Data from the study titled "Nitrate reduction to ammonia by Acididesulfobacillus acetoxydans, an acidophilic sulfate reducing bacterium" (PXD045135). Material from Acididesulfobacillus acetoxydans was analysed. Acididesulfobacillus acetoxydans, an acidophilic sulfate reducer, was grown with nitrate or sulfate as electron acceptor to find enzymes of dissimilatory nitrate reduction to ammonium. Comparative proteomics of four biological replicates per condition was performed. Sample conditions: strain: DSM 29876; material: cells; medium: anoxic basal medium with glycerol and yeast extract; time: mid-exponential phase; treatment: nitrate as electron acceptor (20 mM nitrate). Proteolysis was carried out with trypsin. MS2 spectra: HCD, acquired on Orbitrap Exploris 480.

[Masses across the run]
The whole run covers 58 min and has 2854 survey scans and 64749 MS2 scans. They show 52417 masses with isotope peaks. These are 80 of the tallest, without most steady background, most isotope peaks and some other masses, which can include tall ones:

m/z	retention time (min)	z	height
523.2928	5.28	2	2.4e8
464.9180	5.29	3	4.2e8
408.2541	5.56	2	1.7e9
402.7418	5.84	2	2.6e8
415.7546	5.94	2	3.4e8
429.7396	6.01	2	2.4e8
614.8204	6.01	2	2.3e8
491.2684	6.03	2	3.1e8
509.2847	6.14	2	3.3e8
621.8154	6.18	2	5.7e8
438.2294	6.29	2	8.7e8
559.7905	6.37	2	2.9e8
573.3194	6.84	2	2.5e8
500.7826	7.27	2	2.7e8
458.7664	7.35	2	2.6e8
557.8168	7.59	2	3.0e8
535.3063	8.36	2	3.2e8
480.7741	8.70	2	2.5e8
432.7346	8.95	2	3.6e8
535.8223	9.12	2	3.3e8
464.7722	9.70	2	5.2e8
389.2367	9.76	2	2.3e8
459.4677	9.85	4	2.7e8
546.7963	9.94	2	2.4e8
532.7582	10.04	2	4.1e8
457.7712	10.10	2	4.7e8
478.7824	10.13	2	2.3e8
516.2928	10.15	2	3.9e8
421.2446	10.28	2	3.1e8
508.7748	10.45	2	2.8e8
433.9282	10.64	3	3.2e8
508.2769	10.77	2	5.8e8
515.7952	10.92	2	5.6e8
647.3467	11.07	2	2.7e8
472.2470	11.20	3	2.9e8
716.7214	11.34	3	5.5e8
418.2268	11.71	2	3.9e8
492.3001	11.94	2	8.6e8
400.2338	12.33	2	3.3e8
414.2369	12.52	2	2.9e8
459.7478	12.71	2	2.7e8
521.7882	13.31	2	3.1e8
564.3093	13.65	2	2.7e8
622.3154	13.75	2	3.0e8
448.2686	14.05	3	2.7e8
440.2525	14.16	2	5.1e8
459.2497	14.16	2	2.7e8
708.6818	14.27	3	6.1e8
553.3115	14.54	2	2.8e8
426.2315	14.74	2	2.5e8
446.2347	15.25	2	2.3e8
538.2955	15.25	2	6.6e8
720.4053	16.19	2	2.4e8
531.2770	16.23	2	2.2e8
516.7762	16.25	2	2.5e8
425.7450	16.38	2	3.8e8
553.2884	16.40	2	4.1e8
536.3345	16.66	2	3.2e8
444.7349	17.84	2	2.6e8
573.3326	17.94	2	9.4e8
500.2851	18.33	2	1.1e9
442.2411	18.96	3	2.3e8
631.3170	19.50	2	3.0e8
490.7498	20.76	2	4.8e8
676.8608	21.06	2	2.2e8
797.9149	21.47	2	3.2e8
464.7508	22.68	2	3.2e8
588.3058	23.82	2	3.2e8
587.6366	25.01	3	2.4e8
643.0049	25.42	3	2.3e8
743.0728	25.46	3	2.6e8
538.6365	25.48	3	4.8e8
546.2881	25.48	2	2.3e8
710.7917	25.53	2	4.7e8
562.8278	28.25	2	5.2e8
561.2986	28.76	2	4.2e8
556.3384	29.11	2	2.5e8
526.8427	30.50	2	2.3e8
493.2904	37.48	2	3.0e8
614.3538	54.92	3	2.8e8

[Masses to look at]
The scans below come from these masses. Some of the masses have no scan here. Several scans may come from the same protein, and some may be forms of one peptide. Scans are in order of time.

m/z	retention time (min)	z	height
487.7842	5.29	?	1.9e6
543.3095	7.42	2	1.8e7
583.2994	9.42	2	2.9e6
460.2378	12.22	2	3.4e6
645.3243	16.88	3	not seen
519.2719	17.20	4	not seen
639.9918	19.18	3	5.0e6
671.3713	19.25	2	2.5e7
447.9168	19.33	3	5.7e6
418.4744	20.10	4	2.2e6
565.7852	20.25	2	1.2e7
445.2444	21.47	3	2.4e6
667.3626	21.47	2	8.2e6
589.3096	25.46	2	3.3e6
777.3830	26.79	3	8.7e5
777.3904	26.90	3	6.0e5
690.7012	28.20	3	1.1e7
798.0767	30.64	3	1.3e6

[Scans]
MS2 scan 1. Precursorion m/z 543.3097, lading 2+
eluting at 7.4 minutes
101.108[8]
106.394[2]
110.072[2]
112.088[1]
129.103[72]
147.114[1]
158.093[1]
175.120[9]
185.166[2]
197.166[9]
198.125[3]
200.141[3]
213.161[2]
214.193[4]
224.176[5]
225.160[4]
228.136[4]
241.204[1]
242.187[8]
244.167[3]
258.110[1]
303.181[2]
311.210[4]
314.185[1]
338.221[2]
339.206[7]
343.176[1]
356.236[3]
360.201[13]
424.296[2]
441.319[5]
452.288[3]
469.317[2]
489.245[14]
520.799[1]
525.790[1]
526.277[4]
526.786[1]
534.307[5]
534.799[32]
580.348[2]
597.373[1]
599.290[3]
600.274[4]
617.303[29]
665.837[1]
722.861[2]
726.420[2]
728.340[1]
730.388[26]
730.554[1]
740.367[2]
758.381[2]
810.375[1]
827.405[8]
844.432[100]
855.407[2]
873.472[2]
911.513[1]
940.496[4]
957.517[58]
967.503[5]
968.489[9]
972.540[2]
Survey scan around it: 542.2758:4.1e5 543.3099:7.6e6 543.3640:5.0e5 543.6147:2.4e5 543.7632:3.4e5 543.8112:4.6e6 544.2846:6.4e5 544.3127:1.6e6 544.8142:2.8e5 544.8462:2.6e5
Peptide matches:
  KLNLQEGQR - 99%
Peak identities: 101.108: a1; 112.088: immonium R-NH3; 158.093: y1-NH3; 175.120: y1; 200.141: int. LN-CO; 214.193: a2; 224.176: b2-H2O; 225.160: b2-NH3; 228.136: int. LN; 242.187: b2; 258.110: int. QE; 303.181: y2; 338.221: b3-H2O; 339.206: b3-NH3; 343.176: y3-NH3; 360.201: y3; 441.319: a4; 452.288: b4-NH3; 469.317: b4; 489.245: y4; 534.307: precursor-H2O(2+); 534.799: precursor-NH3(2+); 580.348: b5-NH3; 597.373: b5; 599.290: y5-H2O; 600.274: y5-NH3; 617.303: y5; 726.420: b6; 730.388: y6; 827.405: y7-NH3; 844.432: y7; 940.496: y8-NH3; 957.517: y8

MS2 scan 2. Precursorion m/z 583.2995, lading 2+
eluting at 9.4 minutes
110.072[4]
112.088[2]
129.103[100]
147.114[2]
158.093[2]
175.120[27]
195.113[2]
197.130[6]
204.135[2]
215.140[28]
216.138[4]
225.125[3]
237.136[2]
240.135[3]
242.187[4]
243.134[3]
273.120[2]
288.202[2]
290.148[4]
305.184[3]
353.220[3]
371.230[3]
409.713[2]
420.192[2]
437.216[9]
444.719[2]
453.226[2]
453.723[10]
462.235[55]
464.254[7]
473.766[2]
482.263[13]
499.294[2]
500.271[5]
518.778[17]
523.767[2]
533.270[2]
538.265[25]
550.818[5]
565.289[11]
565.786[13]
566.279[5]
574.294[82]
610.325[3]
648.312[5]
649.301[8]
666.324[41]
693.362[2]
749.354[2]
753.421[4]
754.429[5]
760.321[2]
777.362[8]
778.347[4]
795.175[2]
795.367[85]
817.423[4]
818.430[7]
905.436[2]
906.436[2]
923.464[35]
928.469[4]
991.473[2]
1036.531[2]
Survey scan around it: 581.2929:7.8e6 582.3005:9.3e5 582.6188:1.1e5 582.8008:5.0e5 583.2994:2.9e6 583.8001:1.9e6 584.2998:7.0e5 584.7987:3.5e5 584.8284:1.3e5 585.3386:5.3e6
Peptide matches:
  ELKEQTFDR - 99%
Peak identities: 112.088: immonium R-NH3; 158.093: y1-NH3; 175.120: y1; 215.140: a2; 225.125: b2-H2O; 242.187: int. LK; 243.134: b2; 273.120: y2-NH3; 290.148: y2; 353.220: b3-H2O; 371.230: b3; 420.192: y3-NH3; 437.216: y3; 453.226: y7-H2O(2+); 453.723: y7-NH3(2+); 462.235: y7(2+); 482.263: b4-H2O; 500.271: b4; 518.778: y8(2+); 538.265: y4; 574.294: precursor-H2O(2+); 610.325: b5-H2O; 648.312: y5-H2O; 649.301: y5-NH3; 666.324: y5; 777.362: y6-H2O; 778.347: y6-NH3; 795.367: y6; 906.436: y7-NH3; 923.464: y7; 991.473: b8

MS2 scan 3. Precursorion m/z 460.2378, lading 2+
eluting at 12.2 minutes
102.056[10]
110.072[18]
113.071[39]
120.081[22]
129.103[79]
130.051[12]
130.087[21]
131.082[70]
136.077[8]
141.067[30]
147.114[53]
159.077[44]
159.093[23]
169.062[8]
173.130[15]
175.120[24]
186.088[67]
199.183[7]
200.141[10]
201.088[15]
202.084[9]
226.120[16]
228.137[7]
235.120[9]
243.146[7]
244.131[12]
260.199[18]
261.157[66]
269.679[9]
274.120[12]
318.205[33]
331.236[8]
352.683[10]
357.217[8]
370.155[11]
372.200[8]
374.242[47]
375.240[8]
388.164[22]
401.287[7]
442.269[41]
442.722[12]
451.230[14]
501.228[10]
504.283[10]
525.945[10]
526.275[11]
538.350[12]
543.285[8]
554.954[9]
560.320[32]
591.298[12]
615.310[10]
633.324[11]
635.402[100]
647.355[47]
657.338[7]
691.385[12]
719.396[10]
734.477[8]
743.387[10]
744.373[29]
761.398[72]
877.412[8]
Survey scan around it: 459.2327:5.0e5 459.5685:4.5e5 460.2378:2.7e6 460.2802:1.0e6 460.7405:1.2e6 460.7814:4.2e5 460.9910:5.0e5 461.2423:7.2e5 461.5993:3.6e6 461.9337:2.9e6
Peptide matches:
  GTNSWINK - 99%
Peak identities: 129.103: y1-H2O; 130.087: y1-NH3; 131.082: a2; 141.067: b2-H2O; 147.114: y1; 159.077: b2; 159.093: immonium W; 200.141: int. IN-CO; 202.084: int. NS; 228.137: int. IN; 243.146: y2-H2O; 244.131: y2-NH3; 261.157: y2; 274.120: int. SW; 357.217: y3-NH3; 370.155: int. NSW-H2O; 372.200: y6-H2O(2+); 374.242: y3; 388.164: int. NSW; 451.230: precursor-H2O(2+); 560.320: y4; 647.355: y5; 743.387: y6-H2O; 744.373: y6-NH3; 761.398: y6

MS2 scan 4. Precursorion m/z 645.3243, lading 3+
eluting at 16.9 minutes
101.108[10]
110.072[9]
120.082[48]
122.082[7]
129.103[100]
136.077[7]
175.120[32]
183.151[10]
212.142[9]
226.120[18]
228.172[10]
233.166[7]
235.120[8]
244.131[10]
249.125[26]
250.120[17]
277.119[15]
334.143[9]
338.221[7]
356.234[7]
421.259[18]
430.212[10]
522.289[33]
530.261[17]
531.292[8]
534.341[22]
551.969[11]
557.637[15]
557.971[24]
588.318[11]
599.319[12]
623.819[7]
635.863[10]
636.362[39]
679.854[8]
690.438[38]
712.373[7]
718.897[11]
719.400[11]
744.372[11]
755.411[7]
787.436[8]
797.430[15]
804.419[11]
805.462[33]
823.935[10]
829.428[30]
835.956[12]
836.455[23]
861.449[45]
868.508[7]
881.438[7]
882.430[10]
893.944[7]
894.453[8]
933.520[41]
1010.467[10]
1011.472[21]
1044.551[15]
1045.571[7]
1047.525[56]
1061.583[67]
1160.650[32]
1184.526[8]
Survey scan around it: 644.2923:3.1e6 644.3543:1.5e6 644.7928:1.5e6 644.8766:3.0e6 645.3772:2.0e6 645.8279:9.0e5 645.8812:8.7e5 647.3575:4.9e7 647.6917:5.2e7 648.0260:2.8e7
Peptide matches:
  FEGLEIENVKTHQM[+15.9949]SR - 90%
Peak identities: 101.108: immonium K; 110.072: immonium H; 120.082: immonium F; 175.120: y1; 249.125: a2; 277.119: b2; 334.143: b3; 679.854: y11(2+); 712.373: y12-CH4SO(2+); 744.372: y12(2+); 797.430: y14-CH4SO(2+); 829.428: y14(2+); 893.944: y15(2+); 894.453: y15(2+) M+1
Further peaks fit a co-eluting peptide: KVQQDGVIFVR (2+), giving 228.172: b2; 356.234: b3; 421.259: y3; 534.341: y4; 599.319: b5; 690.438: y6; 755.411: b7; 805.462: y7; 933.520: y8; 1061.583: y9; 1160.650: y10

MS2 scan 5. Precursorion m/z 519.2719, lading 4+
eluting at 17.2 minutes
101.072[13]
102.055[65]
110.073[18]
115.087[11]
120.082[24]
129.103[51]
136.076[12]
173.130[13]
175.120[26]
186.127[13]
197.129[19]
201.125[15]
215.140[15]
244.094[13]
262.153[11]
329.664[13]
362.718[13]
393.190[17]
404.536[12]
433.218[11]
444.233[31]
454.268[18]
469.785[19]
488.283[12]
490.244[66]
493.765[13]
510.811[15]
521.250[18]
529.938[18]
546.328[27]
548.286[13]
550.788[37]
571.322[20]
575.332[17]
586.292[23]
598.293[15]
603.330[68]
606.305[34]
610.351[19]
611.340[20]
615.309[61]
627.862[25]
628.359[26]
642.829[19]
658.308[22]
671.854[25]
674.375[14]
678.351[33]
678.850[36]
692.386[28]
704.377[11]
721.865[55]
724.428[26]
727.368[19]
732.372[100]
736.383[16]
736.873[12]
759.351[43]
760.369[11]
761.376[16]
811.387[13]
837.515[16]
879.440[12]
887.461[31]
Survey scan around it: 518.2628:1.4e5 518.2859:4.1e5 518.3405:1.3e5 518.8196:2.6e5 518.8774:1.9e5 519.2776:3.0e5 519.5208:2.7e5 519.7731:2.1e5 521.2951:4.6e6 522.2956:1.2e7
Peptide matches:
  RFEGLEIENVKTHQMSR - 99%
Peak identities: 101.072: immonium Q; 102.055: immonium E; 110.073: immonium H; 120.082: immonium F; 175.120: y1; 244.094: int. EN; 262.153: y2; 329.664: y5(2+); 393.190: y3; 433.218: b3; 444.233: y7(2+); 490.244: b4; 493.765: y8(2+); 521.250: y4; 550.788: y9(2+); 575.332: a5; 586.292: b5-NH3; 603.330: b5; 606.305: y10-H2O(2+); 615.309: y10(2+); 658.308: y5; 671.854: y11(2+); 704.377: a6; 727.368: y12-H2O(2+); 732.372: b6; 736.383: y12(2+); 759.351: y6; 887.461: y7

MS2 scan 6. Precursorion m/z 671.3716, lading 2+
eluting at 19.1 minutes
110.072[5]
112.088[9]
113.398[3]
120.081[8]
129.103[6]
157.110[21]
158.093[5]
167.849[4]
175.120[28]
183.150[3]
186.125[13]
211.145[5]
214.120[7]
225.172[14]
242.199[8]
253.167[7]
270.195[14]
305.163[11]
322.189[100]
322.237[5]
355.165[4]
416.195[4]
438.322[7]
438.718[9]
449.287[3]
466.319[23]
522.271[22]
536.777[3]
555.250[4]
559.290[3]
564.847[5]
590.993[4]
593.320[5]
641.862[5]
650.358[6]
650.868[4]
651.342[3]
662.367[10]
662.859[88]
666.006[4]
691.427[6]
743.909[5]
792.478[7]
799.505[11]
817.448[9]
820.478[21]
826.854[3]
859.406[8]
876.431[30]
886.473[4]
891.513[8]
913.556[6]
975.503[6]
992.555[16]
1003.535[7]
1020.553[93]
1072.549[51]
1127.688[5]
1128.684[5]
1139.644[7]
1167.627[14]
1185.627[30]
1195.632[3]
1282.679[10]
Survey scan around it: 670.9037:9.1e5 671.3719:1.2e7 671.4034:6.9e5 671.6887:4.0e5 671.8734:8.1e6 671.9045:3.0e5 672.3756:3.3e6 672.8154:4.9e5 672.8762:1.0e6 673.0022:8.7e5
Peptide matches:
  RLPVPQEAEFR - 99%
Peak identities: 112.088: immonium R-NH3; 120.081: immonium F; 157.110: y1-H2O; 158.093: y1-NH3; 175.120: y1; 183.150: int. LP-CO; 211.145: int. LP; 242.199: a2; 253.167: b2-NH3; 270.195: b2; 305.163: y2-NH3; 322.189: y2; 355.165: int. PQE; 438.322: a4; 438.718: y7(2+); 449.287: b4-NH3; 466.319: b4; 522.271: y4; 536.777: y9(2+); 593.320: y10(2+); 662.367: precursor-H2O(2+); 662.859: precursor-NH3(2+); 691.427: b6; 792.478: a7; 820.478: b7; 859.406: y7-NH3; 876.431: y7; 891.513: b8; 975.503: y8; 992.555: a9; 1003.535: b9-NH3; 1020.553: b9; 1072.549: y9; 1167.627: b10; 1185.627: y10

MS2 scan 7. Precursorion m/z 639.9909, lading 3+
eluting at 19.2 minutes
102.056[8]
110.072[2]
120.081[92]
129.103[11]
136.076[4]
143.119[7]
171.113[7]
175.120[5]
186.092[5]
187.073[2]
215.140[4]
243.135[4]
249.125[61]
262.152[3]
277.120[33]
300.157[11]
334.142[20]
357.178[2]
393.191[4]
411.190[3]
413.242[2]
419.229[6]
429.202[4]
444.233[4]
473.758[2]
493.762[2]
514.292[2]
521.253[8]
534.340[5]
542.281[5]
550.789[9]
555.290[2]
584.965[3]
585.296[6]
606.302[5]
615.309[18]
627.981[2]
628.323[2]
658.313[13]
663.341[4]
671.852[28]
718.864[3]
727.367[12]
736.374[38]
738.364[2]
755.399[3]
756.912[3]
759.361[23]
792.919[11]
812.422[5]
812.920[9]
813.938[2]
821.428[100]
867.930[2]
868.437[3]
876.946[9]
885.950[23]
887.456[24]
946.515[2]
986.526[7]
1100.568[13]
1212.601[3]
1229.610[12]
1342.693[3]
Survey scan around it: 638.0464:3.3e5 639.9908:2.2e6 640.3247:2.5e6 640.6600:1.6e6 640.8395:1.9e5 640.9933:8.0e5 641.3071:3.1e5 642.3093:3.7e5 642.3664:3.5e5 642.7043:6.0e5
Relative to scan 4, this peptide measures about 16.00 Da lighter. The peaks in common include that scan's b2, b3 and y1. Shifted by that mass, divided by the ion's charge: scan 4's y11(2+) to 671.852, y12(2+) to 736.374, y14(2+) to 821.428, y15(2+) to 885.950.
Peptide matches:
  FEGLEIENVKTHQMSR - 99%
Peak identities: 102.056: immonium E; 110.072: immonium H; 120.081: immonium F; 143.119: int. GL-CO; 171.113: int. GL; 175.120: y1; 187.073: int. EG; 215.140: int. LE-CO; 243.135: int. LE; 249.125: a2; 262.152: y2; 277.120: b2; 300.157: int. EGL; 334.142: b3; 357.178: int. IEN; 393.191: y3; 413.242: int. GLEI; 429.202: int. EGLE; 444.233: y7(2+); 493.762: y8(2+); 521.253: y4; 550.789: y9(2+); 606.302: y10-H2O(2+); 615.309: y10(2+); 658.313: y5; 663.341: y11-NH3(2+); 671.852: y11(2+); 727.367: y12-H2O(2+); 736.374: y12(2+); 759.361: y6; 792.919: y13(2+); 812.422: y14-H2O(2+); 812.920: y14-NH3(2+); 821.428: y14(2+); 876.946: y15-H2O(2+); 885.950: y15(2+); 887.456: y7; 986.526: y8; 1100.568: y9; 1229.610: y10; 1342.693: y11

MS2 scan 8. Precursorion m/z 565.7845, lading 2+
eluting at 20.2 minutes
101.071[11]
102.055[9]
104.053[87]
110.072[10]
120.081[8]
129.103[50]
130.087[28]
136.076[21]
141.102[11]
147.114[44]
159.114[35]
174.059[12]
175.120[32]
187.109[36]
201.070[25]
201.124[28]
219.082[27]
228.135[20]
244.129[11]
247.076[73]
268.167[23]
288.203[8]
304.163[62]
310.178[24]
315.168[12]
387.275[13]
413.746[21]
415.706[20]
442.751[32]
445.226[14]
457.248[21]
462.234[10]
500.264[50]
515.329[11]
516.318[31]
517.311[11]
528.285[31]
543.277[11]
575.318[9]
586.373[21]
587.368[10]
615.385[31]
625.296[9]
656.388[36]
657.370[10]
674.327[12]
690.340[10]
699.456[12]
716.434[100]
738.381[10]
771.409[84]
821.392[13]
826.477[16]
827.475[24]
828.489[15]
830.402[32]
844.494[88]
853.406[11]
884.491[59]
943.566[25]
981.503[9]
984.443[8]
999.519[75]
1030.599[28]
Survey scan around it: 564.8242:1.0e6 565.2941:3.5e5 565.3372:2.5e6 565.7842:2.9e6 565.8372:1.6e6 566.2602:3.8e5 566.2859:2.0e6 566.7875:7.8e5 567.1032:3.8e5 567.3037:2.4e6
Peptide matches:
  MDIDKAFYK - 99%
Peak identities: 104.053: immonium M; 120.081: immonium F; 129.103: y1-H2O; 130.087: y1-NH3; 136.076: immonium Y; 147.114: y1; 219.082: a2; 244.129: int. DK; 247.076: b2; 310.178: y2; 315.168: int. DKA; 442.751: y7(2+); 457.248: y3; 462.234: int. DKAF; 500.264: y8(2+); 528.285: y4; 674.327: b6; 771.409: y6; 821.392: b7; 884.491: y7; 981.503: y8-H2O; 999.519: y8
Further peaks fit a co-eluting peptide: VSVQTVEVIR (2+), giving 175.120: y1; 187.109: b2; 288.203: y2; 387.275: y3; 516.318: y4; 615.385: y5; 716.434: y6; 844.494: y7; 943.566: y8; 1030.599: y9

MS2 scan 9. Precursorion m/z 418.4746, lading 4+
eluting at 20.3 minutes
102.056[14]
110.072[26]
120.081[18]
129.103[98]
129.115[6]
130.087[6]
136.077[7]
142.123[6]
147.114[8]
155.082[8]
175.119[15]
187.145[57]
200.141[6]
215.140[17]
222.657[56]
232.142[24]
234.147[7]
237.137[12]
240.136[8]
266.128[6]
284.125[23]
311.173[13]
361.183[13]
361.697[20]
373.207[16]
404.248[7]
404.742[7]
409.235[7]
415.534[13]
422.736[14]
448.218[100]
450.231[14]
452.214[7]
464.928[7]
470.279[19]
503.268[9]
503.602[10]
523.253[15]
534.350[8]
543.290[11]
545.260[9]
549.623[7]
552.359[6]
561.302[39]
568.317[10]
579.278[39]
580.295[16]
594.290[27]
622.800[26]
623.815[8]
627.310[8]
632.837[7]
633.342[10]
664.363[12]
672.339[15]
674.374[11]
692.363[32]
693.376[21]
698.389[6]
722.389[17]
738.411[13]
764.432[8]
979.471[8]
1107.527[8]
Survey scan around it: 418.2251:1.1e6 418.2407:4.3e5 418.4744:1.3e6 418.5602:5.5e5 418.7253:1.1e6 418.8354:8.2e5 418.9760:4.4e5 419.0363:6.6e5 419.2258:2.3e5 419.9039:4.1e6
Peptide matches:
  ITIVHQFDHFQASK - 99%
Peak identities: 110.072: immonium H; 120.081: immonium F; 129.103: y1-H2O; 130.087: y1-NH3; 147.114: y1; 187.145: a2; 215.140: b2; 234.147: y2; 415.534: y10(3+); 545.260: y9-H2O(2+); 622.800: y10(2+); 672.339: y11(2+); 979.471: y8; 1107.527: y9
Further peaks fit a co-eluting peptide: KSSFELLSEGR (3+), giving 175.119: y1; 232.142: y2; 361.183: y3; 448.218: y4; 561.302: y5; 579.278: b5; 692.363: b6

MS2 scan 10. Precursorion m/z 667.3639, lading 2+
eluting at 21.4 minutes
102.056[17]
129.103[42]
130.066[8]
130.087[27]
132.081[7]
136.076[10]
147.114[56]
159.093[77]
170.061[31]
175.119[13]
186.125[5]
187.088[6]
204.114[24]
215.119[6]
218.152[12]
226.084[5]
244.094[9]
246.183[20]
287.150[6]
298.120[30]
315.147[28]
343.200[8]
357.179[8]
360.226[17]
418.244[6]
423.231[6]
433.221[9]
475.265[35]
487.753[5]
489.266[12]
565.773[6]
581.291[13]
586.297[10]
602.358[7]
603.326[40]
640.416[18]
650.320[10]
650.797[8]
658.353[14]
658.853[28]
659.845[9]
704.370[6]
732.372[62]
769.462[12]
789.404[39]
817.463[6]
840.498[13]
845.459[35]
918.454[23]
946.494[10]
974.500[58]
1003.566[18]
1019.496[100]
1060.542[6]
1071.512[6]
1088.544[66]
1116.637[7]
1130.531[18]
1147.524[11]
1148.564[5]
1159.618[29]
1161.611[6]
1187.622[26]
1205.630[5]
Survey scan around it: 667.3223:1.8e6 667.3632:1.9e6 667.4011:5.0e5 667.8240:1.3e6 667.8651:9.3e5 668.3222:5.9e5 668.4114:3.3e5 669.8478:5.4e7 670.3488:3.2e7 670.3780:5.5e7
Compared with scan 5, the neutral mass is about 740.35 Da lighter. Shared peaks include scan 5's b3, b5 and b6. Shifted by that mass: that scan's y7 to 147.114 (y1 here).
Peptide matches:
  RFEGLEIENVK - 99%
Peak identities: 102.056: immonium E; 129.103: y1-H2O; 130.087: y1-NH3; 147.114: y1; 226.084: int. EN-H2O; 244.094: int. EN; 246.183: y2; 287.150: b2-NH3; 343.200: y3-NH3; 357.179: int. IEN; 360.226: y3; 423.231: b7(2+); 433.221: b3; 487.753: b8(2+); 489.266: y4; 586.297: b5-NH3; 602.358: y5; 603.326: b5; 658.353: precursor-H2O(2+); 658.853: precursor-NH3(2+); 732.372: b6; 817.463: a7; 845.459: b7; 974.500: b8; 1060.542: a9; 1071.512: b9-NH3; 1088.544: b9; 1159.618: y10-H2O; 1187.622: b10
Further peaks fit a co-eluting peptide: WQTEWQGGSVR (2+), giving 175.119: y1; 315.147: b2; 418.244: y4; 475.265: y5; 789.404: y7; 918.454: y8; 1019.496: y9

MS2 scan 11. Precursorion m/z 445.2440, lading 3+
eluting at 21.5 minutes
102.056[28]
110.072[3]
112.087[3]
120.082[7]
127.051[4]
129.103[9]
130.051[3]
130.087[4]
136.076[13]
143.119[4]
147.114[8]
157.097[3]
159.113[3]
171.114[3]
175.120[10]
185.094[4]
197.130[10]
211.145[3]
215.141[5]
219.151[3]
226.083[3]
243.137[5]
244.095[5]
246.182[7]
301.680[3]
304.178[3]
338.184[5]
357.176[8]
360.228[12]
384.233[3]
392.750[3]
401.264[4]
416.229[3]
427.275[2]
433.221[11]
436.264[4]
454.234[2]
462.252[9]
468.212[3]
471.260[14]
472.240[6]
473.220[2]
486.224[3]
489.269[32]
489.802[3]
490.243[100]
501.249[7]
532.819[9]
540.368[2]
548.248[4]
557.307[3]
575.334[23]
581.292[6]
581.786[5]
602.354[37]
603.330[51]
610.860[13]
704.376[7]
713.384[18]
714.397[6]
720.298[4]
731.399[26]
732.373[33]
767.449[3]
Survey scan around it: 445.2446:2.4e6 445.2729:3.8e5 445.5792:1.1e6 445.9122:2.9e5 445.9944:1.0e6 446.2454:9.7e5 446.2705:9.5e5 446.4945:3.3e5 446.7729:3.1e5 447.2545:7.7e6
Same neutral mass as scan 10, in a different charge state and at about the same time. Recurring here: that scan's b3, b5, b6, y1, y2, y3, y4 and y5.
Peptide matches:
  RFEGLEIENVK - 99%
Peak identities: 102.056: immonium E; 112.087: immonium R-NH3; 120.082: immonium F; 129.103: y1-H2O; 130.087: y1-NH3; 143.119: int. GL-CO; 147.114: y1; 171.114: int. GL; 215.141: int. LE-CO; 226.083: int. EN-H2O; 243.137: int. LE; 244.095: int. EN; 246.182: y2; 301.680: y5(2+); 304.178: b2; 357.176: int. IEN; 360.228: y3; 433.221: b3; 462.252: a4; 471.260: y4-H2O; 472.240: y4-NH3; 473.220: b4-NH3; 486.224: int. EIEN; 489.269: y4; 490.243: b4; 575.334: a5; 602.354: y5; 603.330: b5; 704.376: a6; 713.384: y6-H2O; 731.399: y6; 732.373: b6

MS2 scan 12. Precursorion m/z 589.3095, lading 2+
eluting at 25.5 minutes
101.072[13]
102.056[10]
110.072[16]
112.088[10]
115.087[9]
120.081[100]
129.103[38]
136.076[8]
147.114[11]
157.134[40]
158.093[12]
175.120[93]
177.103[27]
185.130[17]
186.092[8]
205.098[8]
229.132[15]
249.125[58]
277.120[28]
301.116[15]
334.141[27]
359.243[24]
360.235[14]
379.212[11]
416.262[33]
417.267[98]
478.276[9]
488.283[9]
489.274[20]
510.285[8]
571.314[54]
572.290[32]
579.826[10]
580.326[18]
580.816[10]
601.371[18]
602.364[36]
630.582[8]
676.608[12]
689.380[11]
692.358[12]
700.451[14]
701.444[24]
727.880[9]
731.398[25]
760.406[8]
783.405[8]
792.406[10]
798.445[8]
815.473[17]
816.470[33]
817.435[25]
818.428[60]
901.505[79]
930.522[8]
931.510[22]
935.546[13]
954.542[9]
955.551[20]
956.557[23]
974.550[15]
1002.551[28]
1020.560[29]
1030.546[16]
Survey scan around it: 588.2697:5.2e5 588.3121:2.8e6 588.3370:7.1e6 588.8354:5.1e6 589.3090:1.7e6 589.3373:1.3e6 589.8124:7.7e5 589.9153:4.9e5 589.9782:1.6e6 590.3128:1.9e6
Compared with scan 11, the neutral mass is about 156.11 Da lighter. The peaks in common include that scan's y1, y4 and y6. Shifted by that mass: that scan's b3 to 277.120 (b2 here), b4 to 334.141 (b3 here).
Peptide matches:
  FEGLEIENVK - 99%
Peak identities: 102.056: immonium E; 120.081: immonium F; 129.103: y1-H2O; 147.114: y1; 249.125: a2; 277.120: b2; 334.141: b3; 489.274: y4; 731.398: y6; 901.505: y8; 1030.546: y9
Further peaks fit a co-eluting peptide: GFRDVLEIAR (2+), giving 175.120: y1; 205.098: b2; 359.243: y3; 488.283: y4; 601.371: y5; 815.473: y7

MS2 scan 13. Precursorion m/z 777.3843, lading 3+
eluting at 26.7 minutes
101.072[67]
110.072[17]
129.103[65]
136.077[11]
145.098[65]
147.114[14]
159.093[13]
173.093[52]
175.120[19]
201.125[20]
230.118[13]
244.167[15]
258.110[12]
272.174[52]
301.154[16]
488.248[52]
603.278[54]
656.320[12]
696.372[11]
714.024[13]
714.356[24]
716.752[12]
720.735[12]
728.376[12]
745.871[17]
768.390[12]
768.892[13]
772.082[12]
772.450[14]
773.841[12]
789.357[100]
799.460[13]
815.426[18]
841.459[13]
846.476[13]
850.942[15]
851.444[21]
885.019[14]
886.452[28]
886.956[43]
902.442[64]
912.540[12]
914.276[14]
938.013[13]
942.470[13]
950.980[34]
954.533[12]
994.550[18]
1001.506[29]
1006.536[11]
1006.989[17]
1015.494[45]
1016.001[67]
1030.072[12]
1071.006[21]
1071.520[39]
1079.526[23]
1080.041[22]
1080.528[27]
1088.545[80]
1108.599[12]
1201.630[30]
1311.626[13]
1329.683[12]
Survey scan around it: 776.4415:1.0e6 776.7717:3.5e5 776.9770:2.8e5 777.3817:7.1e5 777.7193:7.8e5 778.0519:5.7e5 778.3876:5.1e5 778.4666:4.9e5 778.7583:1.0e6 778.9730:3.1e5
Peptide matches:
  TAQEEAAANDKISVIWDSEPR - 99%
Peak identities: 101.072: immonium Q; 145.098: a2; 159.093: immonium W; 173.093: b2; 175.120: y1; 201.125: int. IS; 258.110: int. QE; 272.174: y2; 301.154: b3; 488.248: y4; 603.278: y5; 656.320: b13-H2O(2+); 789.357: y6; 815.426: y14(2+); 850.942: y15(2+); 851.444: y15(2+) M+1; 886.452: y16(2+); 886.956: y16(2+) M+1; 902.442: y7; 942.470: y17-NH3(2+); 950.980: y17(2+); 1001.506: y8; 1006.989: y18-NH3(2+); 1015.494: y18(2+); 1016.001: y18(2+) M+1; 1071.520: y9-NH3; 1079.526: y19(2+); 1088.545: y9; 1201.630: y10; 1311.626: b13-H2O

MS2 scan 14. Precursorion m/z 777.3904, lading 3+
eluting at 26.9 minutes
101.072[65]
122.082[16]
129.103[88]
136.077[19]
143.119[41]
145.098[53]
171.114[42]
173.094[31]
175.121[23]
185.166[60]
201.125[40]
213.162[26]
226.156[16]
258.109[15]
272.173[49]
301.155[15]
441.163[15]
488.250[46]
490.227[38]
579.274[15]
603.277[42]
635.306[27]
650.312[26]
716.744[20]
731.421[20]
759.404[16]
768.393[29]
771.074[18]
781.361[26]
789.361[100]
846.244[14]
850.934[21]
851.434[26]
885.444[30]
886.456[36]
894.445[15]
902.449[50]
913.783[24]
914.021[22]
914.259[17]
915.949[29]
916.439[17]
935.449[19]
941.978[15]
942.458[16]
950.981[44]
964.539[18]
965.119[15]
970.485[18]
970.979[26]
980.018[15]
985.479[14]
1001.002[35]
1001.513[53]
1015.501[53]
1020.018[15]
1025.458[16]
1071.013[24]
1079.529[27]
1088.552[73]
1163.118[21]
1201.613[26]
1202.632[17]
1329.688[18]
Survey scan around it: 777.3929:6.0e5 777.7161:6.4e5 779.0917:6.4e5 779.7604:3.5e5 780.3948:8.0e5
Same precursor as scan 13 and at about the same time. The peaks in common include that scan's y7, y8, y9, y15(2+), y16(2+), y17(2+), y18(2+) and y19(2+).
Peptide matches:
  TAQEEAAANDKISVIWDSEPR - 90%
Peak identities: 101.072: immonium Q; 145.098: a2; 173.094: b2; 175.121: y1; 185.166: int. VI-CO; 201.125: int. IS; 213.162: int. VI; 258.109: int. QE; 272.173: y2; 301.155: b3; 488.250: y4; 603.277: y5; 789.361: y6; 850.934: y15(2+); 851.434: y15(2+) M+1; 886.456: y16(2+); 902.449: y7; 941.978: y17-H2O(2+); 942.458: y17-NH3(2+); 950.981: y17(2+); 1001.513: y8; 1015.501: y18(2+); 1071.013: y19-NH3(2+); 1079.529: y19(2+); 1088.552: y9

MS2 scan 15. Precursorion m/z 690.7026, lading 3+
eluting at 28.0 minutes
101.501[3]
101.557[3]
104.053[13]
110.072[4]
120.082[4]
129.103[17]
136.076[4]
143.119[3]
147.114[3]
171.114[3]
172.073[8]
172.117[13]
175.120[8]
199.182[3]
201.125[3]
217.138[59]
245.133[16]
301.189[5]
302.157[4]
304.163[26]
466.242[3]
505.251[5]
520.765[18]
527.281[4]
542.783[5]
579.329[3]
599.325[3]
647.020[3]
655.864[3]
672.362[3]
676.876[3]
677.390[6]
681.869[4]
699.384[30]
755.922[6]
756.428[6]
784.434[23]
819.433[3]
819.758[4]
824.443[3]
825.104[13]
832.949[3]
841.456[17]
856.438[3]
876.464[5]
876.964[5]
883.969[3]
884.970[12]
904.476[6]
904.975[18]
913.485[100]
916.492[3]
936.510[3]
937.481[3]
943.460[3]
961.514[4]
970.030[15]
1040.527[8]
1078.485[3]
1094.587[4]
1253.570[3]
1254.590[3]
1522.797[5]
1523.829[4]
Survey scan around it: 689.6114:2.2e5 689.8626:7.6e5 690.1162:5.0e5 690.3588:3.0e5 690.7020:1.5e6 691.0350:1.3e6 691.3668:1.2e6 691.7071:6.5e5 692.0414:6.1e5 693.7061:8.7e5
Peptide matches:
  MLGSNGISLLHTITGRDER - 99%
Peak identities: 104.053: immonium M; 110.072: immonium H; 143.119: int. LG-CO; 171.114: int. LG; 172.073: int. NG; 175.120: y1; 201.125: int. IS; 217.138: a2; 245.133: b2; 302.157: b3; 304.163: y2; 542.783: y9(2+); 599.325: y10(2+); 647.020: y18(3+); 655.864: y11(2+); 699.384: y12(2+); 755.922: y13(2+); 756.428: y13(2+) M+1; 784.434: y14(2+); 832.949: y15-NH3(2+); 841.456: y15(2+); 856.438: b9-NH3; 876.464: y16-NH3(2+); 876.964: y16-NH3(2+) M+1; 883.969: b17(2+); 884.970: y16(2+); 904.476: y17-H2O(2+); 904.975: y17-NH3(2+); 913.485: y17(2+); 961.514: y18-NH3(2+); 970.030: y18(2+)

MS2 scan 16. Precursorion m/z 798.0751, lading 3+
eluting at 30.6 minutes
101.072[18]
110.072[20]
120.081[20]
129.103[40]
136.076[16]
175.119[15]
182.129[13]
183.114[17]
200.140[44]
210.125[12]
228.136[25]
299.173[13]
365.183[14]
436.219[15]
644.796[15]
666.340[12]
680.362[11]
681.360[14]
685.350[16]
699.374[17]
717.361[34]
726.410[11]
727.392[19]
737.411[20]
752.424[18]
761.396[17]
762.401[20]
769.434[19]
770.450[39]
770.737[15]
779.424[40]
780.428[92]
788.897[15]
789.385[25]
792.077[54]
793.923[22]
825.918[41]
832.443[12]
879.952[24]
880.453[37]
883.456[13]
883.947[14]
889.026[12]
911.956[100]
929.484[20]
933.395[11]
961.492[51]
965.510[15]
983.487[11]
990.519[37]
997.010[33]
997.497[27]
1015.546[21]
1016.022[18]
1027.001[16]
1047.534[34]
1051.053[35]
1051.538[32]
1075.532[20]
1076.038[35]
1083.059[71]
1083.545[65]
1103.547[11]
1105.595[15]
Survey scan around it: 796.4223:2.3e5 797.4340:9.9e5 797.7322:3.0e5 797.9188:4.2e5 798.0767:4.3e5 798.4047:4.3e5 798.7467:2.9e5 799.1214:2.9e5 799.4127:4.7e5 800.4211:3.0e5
Peptide matches:
  QVATAVGDGAVAAVNAERYLM[+15.9949]NR - 90%
Peak identities: 101.072: a1; 136.076: immonium Y; 175.119: y1; 200.140: a2; 210.125: b2-H2O; 228.136: b2; 299.173: b3; 788.897: y14-NH3(2+); 792.077: precursor-H2O(3+); 825.918: y15(2+); 832.443: b18-NH3(2+); 879.952: y17-CH4SO(2+); 880.453: y17-CH4SO(2+) M+1; 883.456: y16(2+); 911.956: y17(2+); 929.484: y18-CH4SO(2+); 961.492: y18(2+); 997.010: y19(2+); 997.497: y7; 1047.534: y20(2+); 1051.053: y21-CH4SO(2+); 1083.059: y21(2+)

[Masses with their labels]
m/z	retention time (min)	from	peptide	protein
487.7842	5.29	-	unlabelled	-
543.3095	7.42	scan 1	KLNLQEGQR	Cyclopropane-fatty-acyl-phospholipid synthase (A0A8S0VX35)
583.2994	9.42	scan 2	ELKEQTFDR	Cyclopropane-fatty-acyl-phospholipid synthase (A0A8S0VX35)
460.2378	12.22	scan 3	GTNSWINK	Cyclopropane-fatty-acyl-phospholipid synthase (A0A8S0VX35)
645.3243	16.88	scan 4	FEGLEIENVKTHQM[+15.9949]SR	Thioredoxin reductase (A0A8S0Y3M4)
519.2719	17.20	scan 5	RFEGLEIENVKTHQMSR	Thioredoxin reductase (A0A8S0Y3M4)
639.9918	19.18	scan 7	FEGLEIENVKTHQMSR	Thioredoxin reductase (A0A8S0Y3M4)
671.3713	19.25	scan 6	RLPVPQEAEFR	Thioredoxin reductase (A0A8S0Y3M4)
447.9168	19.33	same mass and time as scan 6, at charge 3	RLPVPQEAEFR	Thioredoxin reductase (A0A8S0Y3M4)
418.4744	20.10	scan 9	ITIVHQFDHFQASK	Thioredoxin reductase (A0A8S0Y3M4)
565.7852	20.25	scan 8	MDIDKAFYK	Cyclopropane-fatty-acyl-phospholipid synthase (A0A8S0VX35)
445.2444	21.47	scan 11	RFEGLEIENVK	Thioredoxin reductase (A0A8S0Y3M4)
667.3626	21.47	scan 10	RFEGLEIENVK	Thioredoxin reductase (A0A8S0Y3M4)
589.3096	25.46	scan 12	FEGLEIENVK	Thioredoxin reductase (A0A8S0Y3M4)
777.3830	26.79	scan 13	TAQEEAAANDKISVIWDSEPR	Thioredoxin reductase (A0A8S0Y3M4)
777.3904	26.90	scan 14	TAQEEAAANDKISVIWDSEPR	Thioredoxin reductase (A0A8S0Y3M4)
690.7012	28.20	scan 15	MLGSNGISLLHTITGRDER	Cyclopropane-fatty-acyl-phospholipid synthase (A0A8S0VX35)
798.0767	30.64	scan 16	QVATAVGDGAVAAVNAERYLM[+15.9949]NR	Thioredoxin reductase (A0A8S0Y3M4)

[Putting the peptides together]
- Scans 1, 2, 3, 8 and 15: 5 peptides of Cyclopropane-fatty-acyl-phospholipid synthase (DEACI_1474, A0A8S0VX35). These scans cover residues 1-9, 161-169, 227-235 and 260-286 of its 391 residues.
- Scans 4, 5, 6, 7, 9, 10, 11, 12, 13, 14 and 16: 8 peptides of Thioredoxin reductase (DEACI_2033, A0A8S0Y3M4). These scans cover residues 233-243, 287-321, 328-344 and 401-423 of its 427 residues.